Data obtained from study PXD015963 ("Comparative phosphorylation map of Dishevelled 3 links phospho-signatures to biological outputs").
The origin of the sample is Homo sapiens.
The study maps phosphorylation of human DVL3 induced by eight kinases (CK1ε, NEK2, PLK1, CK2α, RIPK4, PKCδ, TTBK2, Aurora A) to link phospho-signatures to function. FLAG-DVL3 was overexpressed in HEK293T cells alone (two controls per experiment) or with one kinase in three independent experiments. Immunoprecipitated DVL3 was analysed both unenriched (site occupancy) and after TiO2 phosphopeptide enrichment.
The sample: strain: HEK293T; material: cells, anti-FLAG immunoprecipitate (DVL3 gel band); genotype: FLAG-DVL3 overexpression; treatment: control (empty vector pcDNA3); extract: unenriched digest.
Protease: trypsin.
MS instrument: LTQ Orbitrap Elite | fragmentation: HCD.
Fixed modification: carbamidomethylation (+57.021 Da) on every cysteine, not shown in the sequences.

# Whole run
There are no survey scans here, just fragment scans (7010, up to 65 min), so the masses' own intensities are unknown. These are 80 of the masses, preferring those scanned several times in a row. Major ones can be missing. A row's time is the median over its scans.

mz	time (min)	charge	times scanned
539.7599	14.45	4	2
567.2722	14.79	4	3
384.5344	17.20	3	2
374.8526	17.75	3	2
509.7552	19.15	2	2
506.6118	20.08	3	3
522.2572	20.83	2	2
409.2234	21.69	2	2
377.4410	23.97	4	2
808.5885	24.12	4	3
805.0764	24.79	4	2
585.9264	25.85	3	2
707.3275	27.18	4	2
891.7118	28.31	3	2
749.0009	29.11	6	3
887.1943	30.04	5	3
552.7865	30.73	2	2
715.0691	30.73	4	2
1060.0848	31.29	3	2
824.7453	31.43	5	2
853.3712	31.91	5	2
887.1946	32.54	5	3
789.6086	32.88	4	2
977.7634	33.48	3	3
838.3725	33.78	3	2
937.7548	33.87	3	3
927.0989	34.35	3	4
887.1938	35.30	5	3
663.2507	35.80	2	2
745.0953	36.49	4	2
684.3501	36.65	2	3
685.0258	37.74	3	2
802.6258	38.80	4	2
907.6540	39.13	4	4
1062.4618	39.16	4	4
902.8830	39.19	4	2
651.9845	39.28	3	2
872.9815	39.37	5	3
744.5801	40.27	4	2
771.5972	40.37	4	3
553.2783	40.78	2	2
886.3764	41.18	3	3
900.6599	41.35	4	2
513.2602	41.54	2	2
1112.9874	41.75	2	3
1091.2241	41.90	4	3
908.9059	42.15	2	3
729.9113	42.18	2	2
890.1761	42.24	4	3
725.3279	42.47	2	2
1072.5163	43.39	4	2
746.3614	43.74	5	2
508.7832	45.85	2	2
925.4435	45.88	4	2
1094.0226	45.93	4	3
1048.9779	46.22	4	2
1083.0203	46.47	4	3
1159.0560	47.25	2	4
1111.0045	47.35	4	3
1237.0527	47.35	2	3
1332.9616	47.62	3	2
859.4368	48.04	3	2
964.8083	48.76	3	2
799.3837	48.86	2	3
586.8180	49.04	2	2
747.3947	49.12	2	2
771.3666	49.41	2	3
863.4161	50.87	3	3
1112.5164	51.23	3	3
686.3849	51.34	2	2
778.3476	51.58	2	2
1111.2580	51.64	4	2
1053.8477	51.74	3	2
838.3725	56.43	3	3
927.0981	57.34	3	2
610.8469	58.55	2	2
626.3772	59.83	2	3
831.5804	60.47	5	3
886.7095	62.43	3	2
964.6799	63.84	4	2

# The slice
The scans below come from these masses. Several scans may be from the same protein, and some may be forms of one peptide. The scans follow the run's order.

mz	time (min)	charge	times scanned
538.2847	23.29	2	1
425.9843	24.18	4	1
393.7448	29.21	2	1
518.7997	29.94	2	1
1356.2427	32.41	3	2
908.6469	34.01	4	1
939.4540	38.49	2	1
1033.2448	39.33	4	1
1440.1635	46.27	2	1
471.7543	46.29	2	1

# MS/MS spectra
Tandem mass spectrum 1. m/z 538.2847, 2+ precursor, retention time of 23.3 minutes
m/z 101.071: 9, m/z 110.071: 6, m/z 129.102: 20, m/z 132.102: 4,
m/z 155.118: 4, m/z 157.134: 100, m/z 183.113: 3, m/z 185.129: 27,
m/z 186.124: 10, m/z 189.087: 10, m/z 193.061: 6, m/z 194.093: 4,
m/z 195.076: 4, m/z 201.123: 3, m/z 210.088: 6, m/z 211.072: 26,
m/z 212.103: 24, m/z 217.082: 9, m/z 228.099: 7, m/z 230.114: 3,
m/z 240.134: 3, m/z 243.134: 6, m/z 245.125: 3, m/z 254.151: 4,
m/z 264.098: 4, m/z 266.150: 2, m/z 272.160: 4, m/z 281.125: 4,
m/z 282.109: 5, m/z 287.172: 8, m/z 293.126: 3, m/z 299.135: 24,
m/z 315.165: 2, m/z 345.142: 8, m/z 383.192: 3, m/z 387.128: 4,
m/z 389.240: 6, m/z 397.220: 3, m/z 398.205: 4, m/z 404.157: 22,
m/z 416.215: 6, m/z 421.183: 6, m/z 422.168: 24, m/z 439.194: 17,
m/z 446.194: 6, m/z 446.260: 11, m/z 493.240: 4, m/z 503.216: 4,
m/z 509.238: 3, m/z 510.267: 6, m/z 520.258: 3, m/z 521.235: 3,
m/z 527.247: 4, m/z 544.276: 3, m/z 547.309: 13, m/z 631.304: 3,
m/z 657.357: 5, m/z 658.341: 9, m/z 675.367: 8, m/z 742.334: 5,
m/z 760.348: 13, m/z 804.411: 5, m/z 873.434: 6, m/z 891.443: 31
Top hit: AISEQTGKEL [0.99]
Marked peaks:
m/z 132.102: y1
m/z 389.240: y3
m/z 446.260: y4
m/z 547.309: y5
m/z 675.367: y6
m/z 804.411: y7
m/z 891.443: y8
m/z 185.129: b2
m/z 272.160: b3
m/z 243.134: y2-H2O
m/z 657.357: y6-H2O
m/z 658.341: y6-NH3
m/z 873.434: y8-H2O
m/z 254.151: b3-H2O
m/z 383.192: b4-H2O
m/z 157.134: a2
m/z 287.172: internal TGK
m/z 315.165: internal GKE
m/z 345.142: internal SEQ
m/z 416.215: internal TGKE
m/z 101.071: Q immonium

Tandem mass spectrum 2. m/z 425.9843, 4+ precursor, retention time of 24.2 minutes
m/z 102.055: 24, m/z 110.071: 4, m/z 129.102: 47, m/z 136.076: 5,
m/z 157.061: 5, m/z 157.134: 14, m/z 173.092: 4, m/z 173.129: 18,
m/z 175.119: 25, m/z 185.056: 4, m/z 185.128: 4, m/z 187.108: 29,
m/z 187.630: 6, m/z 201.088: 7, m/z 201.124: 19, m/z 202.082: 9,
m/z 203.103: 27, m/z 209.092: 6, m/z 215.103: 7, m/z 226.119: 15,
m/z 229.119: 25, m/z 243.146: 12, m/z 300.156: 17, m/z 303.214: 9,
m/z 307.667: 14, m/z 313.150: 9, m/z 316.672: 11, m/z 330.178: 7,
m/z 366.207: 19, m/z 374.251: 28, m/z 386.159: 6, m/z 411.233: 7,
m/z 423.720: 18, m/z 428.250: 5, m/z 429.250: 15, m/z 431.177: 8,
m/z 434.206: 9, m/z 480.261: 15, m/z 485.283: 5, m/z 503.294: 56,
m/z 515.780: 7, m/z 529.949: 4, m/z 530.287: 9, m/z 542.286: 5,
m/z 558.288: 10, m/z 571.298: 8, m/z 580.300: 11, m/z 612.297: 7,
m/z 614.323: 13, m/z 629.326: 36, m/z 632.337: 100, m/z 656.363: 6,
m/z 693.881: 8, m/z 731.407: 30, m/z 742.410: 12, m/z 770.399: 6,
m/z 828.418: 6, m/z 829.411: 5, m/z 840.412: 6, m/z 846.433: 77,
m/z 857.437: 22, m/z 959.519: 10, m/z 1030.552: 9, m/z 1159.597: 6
Top hit: LSNKVEAIDVEEAKR [0.99]
Marked peaks:
m/z 175.119: y1
m/z 303.214: y2
m/z 374.251: y3
m/z 187.630: y3 2+
m/z 503.294: y4
m/z 632.337: y5
m/z 316.672: y5 2+
m/z 731.407: y6
m/z 366.207: y6 2+
m/z 846.433: y7
m/z 423.720: y7 2+
m/z 959.519: y8
m/z 480.261: y8 2+
m/z 1030.552: y9
m/z 515.780: y9 2+
m/z 1159.597: y10
m/z 580.300: y10 2+
m/z 693.881: y12 2+
m/z 529.949: y14 3+
m/z 201.124: b2
m/z 742.410: b7
m/z 428.250: b8 2+
m/z 485.283: y4-H2O
m/z 243.146: y4-H2O 2+
m/z 614.323: y5-H2O
m/z 307.667: y5-H2O 2+
m/z 828.418: y7-H2O
m/z 829.411: y7-NH3
m/z 571.298: y10-H2O 2+
m/z 173.129: a2
m/z 157.134: internal AI-CO
m/z 173.092: internal EA-CO
m/z 185.128: internal AI
m/z 187.108: internal DV-CO
m/z 201.088: internal EA
m/z 202.082: internal SN
m/z 215.103: internal DV
m/z 229.119: internal VE
m/z 300.156: internal VEA
m/z 330.178: internal SNK
m/z 102.055: E immonium

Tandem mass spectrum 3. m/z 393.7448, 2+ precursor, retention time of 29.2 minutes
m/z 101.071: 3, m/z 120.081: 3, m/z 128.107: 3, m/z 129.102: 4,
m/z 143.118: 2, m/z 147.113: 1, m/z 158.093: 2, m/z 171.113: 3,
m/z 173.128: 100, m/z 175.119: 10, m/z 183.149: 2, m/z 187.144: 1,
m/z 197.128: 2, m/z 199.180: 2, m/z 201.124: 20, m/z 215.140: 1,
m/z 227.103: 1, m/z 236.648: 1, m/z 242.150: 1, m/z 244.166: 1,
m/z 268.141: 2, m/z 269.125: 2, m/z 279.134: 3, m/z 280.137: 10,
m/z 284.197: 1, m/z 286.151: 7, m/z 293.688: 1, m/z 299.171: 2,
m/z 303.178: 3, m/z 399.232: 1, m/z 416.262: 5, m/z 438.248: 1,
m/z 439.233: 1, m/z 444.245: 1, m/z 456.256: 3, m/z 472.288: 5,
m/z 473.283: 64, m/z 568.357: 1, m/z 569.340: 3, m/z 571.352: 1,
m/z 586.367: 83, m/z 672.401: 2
Top hit: SIIGLQR [0.99]
Marked peaks:
m/z 175.119: y1
m/z 303.178: y2
m/z 416.262: y3
m/z 473.283: y4
m/z 586.367: y5
m/z 293.688: y5 2+
m/z 201.124: b2
m/z 158.093: y1-NH3
m/z 286.151: y2-NH3
m/z 399.232: y3-NH3
m/z 456.256: y4-NH3
m/z 569.340: y5-NH3
m/z 173.128: a2
m/z 143.118: internal IG-CO
m/z 171.113: internal IG
m/z 242.150: internal LQ
m/z 284.197: internal IIG
m/z 299.171: internal GLQ
m/z 101.071: Q immonium

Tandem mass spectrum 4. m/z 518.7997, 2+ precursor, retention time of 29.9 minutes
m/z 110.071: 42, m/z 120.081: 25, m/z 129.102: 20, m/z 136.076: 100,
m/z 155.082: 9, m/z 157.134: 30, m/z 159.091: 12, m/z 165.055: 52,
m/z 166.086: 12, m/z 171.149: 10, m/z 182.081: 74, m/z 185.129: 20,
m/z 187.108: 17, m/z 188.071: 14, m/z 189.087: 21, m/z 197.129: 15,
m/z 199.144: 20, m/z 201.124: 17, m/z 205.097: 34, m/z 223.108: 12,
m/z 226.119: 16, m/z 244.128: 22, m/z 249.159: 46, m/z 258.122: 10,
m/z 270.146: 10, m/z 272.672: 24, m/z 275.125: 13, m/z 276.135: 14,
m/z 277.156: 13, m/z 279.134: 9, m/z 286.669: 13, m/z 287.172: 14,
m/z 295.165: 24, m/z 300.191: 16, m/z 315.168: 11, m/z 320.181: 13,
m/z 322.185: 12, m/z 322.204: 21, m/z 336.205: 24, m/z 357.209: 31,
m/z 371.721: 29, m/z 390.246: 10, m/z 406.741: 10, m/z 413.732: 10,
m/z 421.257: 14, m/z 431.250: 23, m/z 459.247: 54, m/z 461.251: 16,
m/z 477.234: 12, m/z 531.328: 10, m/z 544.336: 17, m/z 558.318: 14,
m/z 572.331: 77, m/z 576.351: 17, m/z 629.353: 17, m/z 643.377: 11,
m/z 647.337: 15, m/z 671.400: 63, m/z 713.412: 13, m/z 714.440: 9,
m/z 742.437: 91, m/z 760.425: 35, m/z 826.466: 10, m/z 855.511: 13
Top hit: LAHHLVALY [0.99]
Marked peaks:
m/z 182.081: y1
m/z 295.165: y2
m/z 185.129: b2
m/z 322.185: b3
m/z 459.247: b4
m/z 572.331: b5
m/z 286.669: b5 2+
m/z 671.400: b6
m/z 336.205: b6 2+
m/z 742.437: b7
m/z 371.721: b7 2+
m/z 277.156: y2-H2O
m/z 157.134: a2
m/z 431.250: a4
m/z 544.336: a5
m/z 714.440: a7
m/z 275.125: internal HH
m/z 421.257: internal HLVA
m/z 110.071: H immonium
m/z 136.076: Y immonium

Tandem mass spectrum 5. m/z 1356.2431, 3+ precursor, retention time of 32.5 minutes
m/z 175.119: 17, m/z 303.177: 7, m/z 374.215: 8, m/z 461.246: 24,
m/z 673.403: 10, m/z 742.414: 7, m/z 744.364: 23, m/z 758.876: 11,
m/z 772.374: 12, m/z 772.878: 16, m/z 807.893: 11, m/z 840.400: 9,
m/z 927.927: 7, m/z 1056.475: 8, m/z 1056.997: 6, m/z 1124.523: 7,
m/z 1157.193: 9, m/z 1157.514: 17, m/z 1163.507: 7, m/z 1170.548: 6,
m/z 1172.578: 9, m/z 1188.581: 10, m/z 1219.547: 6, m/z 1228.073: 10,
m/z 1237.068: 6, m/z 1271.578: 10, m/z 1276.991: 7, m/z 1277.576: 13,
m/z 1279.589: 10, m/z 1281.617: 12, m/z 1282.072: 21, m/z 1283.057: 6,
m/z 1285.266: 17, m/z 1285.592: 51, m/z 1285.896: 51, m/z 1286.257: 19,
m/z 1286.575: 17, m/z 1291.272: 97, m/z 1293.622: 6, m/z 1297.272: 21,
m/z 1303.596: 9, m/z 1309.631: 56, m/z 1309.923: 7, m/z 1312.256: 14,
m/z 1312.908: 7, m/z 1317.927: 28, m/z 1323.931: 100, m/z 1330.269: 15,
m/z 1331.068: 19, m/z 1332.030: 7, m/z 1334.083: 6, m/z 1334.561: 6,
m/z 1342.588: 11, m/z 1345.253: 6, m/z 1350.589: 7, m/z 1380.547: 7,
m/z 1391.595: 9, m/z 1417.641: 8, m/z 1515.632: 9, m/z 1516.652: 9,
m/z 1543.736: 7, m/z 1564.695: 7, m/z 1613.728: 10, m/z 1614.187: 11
Top hit: TGGIGDSRPPSFHPHAGGGS(ph)QENLDNDTETDS(ph)LVSAQR [0.90]
Marked peaks:
m/z 175.119: y1
m/z 303.177: y2
m/z 374.215: y3
m/z 461.246: y4
m/z 673.403: y6
m/z 840.400: y7
m/z 1056.475: y9
m/z 1286.575: y11
m/z 1515.632: y13
m/z 744.364: b8
m/z 1172.578: b12
m/z 1309.631: b13
m/z 1543.736: b15
m/z 772.374: b15 2+
m/z 807.893: b16 2+
m/z 742.414: y7-H3PO4
m/z 1188.581: y11-H3PO4
m/z 927.927: b20-H3PO4 2+
m/z 772.878: b15 2+ isotope

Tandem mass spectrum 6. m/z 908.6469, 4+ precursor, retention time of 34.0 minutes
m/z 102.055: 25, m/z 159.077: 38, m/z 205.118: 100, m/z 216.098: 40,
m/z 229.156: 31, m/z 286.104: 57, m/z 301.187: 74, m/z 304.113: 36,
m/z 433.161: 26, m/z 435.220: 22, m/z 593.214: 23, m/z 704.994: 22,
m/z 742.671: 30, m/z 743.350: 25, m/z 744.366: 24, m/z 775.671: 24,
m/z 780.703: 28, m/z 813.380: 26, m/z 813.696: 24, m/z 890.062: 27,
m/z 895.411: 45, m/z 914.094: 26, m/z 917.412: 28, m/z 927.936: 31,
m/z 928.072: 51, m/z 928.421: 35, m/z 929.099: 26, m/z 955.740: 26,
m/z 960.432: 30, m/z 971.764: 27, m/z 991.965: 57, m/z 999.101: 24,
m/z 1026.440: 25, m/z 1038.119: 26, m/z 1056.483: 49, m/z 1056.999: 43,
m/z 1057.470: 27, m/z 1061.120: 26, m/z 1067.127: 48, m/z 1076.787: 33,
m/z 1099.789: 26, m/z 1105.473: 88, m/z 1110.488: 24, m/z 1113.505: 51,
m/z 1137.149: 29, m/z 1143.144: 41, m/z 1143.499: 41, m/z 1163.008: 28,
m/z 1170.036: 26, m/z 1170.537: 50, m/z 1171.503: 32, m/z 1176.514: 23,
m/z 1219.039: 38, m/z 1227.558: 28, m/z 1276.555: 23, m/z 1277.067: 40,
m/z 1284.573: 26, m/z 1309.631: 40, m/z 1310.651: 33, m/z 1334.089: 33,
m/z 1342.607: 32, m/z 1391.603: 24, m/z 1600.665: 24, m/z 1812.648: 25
Top hit: TGGIGDSRPPSFHPHAGGGS(ph)QENLDNDTETDSLVS [0.90]
Marked peaks:
m/z 205.118: y2
m/z 159.077: b2
m/z 216.098: b3
m/z 744.366: b8
m/z 1309.631: b13
m/z 1105.473: b22 2+
m/z 1219.039: b24 2+
m/z 1276.555: b25 2+
m/z 1143.144: b33 3+
m/z 927.936: b20-H3PO4 2+
m/z 991.965: b21-H3PO4 2+
m/z 1056.483: b22-H3PO4 2+
m/z 1113.505: b23-H3PO4 2+
m/z 1227.558: b25-H3PO4 2+
m/z 286.104: internal TDS-H2O
m/z 304.113: internal TDS
m/z 433.161: internal ETDS
m/z 102.055: E immonium
m/z 1277.067: b25 2+ isotope

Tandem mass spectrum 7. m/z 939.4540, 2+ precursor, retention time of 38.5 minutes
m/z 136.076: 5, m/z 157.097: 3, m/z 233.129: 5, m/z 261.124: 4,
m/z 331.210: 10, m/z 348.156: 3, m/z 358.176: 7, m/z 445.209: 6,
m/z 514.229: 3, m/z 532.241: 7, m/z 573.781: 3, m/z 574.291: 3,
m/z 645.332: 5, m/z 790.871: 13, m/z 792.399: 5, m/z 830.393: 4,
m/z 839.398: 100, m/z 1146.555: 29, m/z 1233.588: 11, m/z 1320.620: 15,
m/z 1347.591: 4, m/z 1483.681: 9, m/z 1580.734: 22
Top hit: LSPPYSSPQEFAQDVGR [0.99]
Marked peaks:
m/z 331.210: y3
m/z 574.291: y5
m/z 792.399: y7
m/z 1146.555: y10
m/z 573.781: y10 2+
m/z 1320.620: y12
m/z 1483.681: y13
m/z 1580.734: y14
m/z 790.871: y14 2+
m/z 839.398: y15 2+
m/z 1233.588: b11
m/z 830.393: y15-H2O 2+
m/z 157.097: internal VG
m/z 233.129: internal PY-CO
m/z 261.124: internal PY
m/z 348.156: internal PYS
m/z 358.176: internal PPY
m/z 445.209: internal SPPY
m/z 532.241: internal PPYSS
m/z 136.076: Y immonium

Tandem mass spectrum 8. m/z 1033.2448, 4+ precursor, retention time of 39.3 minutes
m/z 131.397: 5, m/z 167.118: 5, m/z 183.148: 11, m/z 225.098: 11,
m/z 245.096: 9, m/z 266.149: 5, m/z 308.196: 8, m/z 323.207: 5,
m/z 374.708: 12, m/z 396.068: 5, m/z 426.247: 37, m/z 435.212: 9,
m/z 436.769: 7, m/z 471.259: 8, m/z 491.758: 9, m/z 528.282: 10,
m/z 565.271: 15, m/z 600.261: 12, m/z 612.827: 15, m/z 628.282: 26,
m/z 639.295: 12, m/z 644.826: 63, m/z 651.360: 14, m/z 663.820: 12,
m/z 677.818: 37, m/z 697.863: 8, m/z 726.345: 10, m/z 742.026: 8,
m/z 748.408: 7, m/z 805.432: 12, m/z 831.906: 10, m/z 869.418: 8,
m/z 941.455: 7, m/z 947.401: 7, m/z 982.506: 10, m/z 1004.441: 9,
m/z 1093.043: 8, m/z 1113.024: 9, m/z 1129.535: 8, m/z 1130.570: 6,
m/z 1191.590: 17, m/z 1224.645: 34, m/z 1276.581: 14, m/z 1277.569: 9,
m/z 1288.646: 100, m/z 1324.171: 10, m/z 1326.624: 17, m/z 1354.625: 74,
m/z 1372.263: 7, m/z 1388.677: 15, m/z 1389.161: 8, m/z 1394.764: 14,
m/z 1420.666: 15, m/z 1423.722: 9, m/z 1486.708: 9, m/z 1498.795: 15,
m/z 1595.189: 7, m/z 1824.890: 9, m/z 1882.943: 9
Top hit: SHHTHPSYGPPGVPPLY(ph)GPPMLMMPPPPAAMGPPGAPPGR as its M+2 isotope [0.90]
Marked peaks:
m/z 426.247: y4
m/z 651.360: y7
m/z 748.408: y8
m/z 374.708: y8 2+
m/z 805.432: y9
m/z 225.098: b2
m/z 600.261: b5
m/z 947.401: b8
m/z 1004.441: b9
m/z 628.282: b12 2+
m/z 1354.625: b13
m/z 677.818: b13 2+
m/z 726.345: b14 2+
m/z 1824.890: y19-NH3
m/z 266.149: internal PPA
m/z 308.196: internal PPL

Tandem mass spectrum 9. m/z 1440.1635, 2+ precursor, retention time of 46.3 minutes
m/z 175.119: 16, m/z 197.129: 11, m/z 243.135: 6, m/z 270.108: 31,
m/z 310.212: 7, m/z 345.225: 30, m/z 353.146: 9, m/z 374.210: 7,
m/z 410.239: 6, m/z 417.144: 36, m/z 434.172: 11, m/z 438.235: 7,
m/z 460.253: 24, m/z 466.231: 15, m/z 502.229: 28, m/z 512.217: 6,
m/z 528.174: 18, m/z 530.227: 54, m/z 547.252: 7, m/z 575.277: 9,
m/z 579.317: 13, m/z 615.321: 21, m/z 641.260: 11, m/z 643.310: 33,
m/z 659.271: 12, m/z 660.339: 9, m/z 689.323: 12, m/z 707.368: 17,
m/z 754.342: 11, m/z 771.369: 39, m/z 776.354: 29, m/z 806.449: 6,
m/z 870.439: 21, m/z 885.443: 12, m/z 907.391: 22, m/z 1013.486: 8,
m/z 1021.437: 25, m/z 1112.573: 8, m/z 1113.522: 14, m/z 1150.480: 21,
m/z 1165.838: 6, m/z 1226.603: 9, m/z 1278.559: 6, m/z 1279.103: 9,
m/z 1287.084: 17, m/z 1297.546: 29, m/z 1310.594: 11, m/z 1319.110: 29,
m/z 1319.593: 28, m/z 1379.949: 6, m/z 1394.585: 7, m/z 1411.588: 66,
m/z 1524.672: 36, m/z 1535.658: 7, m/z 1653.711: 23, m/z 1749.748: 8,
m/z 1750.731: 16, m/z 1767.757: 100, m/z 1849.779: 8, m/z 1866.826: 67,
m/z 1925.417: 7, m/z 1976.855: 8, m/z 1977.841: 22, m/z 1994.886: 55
Top hit: IEPGDM(ox)LLQVNEINFENMSNDDAVR [0.98]
Marked peaks:
m/z 175.119: y1
m/z 345.225: y3
m/z 460.253: y4
m/z 575.277: y5
m/z 689.323: y6
m/z 776.354: y7
m/z 907.391: y8
m/z 1021.437: y9
m/z 1150.480: y10
m/z 1297.546: y11
m/z 1411.588: y12
m/z 1524.672: y13
m/z 1653.711: y14
m/z 1767.757: y15
m/z 1866.826: y16
m/z 1994.886: y17
m/z 1319.110: y23 2+
m/z 243.135: b2
m/z 659.271: b6
m/z 885.443: b8
m/z 1013.486: b9
m/z 1112.573: b10
m/z 1226.603: b11
m/z 1749.748: y15-H2O
m/z 1750.731: y15-NH3
m/z 1976.855: y17-H2O
m/z 1977.841: y17-NH3
m/z 1310.594: y23-NH3 2+
m/z 641.260: b6-H2O
m/z 754.342: b7-H2O
m/z 270.108: internal PGD
m/z 374.210: internal M(ox)LL
m/z 417.144: internal PGDM(ox)
m/z 530.227: internal PGDM(ox)L
m/z 643.310: internal PGDM(ox)LL

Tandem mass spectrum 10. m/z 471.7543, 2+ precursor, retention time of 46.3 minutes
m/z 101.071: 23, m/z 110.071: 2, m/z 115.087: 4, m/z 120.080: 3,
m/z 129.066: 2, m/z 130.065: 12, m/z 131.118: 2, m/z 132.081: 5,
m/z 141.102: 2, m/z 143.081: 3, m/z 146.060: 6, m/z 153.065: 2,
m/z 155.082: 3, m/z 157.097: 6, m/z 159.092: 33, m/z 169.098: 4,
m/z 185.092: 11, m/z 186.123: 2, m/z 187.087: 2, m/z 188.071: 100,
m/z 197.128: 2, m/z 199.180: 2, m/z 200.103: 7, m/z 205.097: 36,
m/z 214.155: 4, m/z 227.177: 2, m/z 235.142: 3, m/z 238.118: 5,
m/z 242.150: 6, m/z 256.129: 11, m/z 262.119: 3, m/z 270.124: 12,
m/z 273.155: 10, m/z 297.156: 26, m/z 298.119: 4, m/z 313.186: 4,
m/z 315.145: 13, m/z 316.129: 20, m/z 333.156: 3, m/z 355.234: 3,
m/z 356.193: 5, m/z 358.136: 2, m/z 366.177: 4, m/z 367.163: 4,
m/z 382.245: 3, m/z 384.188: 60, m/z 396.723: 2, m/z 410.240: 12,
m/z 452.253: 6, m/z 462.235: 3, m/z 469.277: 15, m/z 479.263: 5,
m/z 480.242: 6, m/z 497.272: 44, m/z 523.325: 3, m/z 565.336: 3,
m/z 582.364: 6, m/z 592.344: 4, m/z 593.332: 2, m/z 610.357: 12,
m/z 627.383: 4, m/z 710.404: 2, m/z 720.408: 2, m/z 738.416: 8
Top hit: SPAQILQW [0.99]
Marked peaks:
m/z 205.097: y1
m/z 333.156: y2
m/z 185.092: b2
m/z 256.129: b3
m/z 384.188: b4
m/z 497.272: b5
m/z 610.357: b6
m/z 738.416: b7
m/z 187.087: y1-H2O
m/z 315.145: y2-H2O
m/z 316.129: y2-NH3
m/z 238.118: b3-H2O
m/z 366.177: b4-H2O
m/z 367.163: b4-NH3
m/z 479.263: b5-H2O
m/z 480.242: b5-NH3
m/z 592.344: b6-H2O
m/z 593.332: b6-NH3
m/z 720.408: b7-H2O
m/z 157.097: a2
m/z 356.193: a4
m/z 469.277: a5
m/z 582.364: a6
m/z 141.102: internal PA-CO
m/z 169.098: internal PA
m/z 199.180: internal IL-CO
m/z 200.103: internal AQ
m/z 214.155: internal QI-CO
m/z 227.177: internal IL
m/z 242.150: internal QI
m/z 297.156: internal PAQ
m/z 313.186: internal AQI
m/z 355.234: internal QIL
m/z 410.240: internal PAQI
m/z 523.325: internal PAQIL
m/z 101.071: Q immonium
m/z 159.092: W immonium

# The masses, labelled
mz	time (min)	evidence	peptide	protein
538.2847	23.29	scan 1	AISEQTGKEL	ACLY
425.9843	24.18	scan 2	LSNKVEAIDVEEAKR	MCM4
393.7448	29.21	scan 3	SIIGLQR	TRIM28
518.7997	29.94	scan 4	LAHHLVALY	MCM4
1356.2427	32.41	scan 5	TGGIGDSRPPSFHPHAGGGS(ph)QENLDNDTETDS(ph)LVSAQR	DVL3
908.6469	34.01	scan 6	TGGIGDSRPPSFHPHAGGGS(ph)QENLDNDTETDSLVS	DVL3
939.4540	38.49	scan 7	LSPPYSSPQEFAQDVGR	TRIM28
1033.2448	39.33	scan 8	SHHTHPSYGPPGVPPLY(ph)GPPMLMMPPPPAAMGPPGAPPGR as its M+2 isotope	DVL3
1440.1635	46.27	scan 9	IEPGDM(ox)LLQVNEINFENMSNDDAVR	DVL3
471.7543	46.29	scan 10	SPAQILQW	CSN3 of Bos taurus, a contaminant

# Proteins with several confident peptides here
- Scans 2 and 4: 2 peptides of DNA replication licensing factor MCM4 (MCM4, P33991). These scans cover residues 662-670 and 749-763 of its 863 residues.
- Scans 3 and 7: 2 peptides of Transcription intermediary factor 1-beta (TRIM28, Q13263). These scans cover residues 751-767 and 784-790 of its 835 residues.
- Scans 5, 6, 8 and 9: 4 peptides of Segment polarity protein dishevelled homolog DVL-3 (DVL3, Q92997). These scans cover residues 106-143, 293-317 and 646-685 of its 716 residues.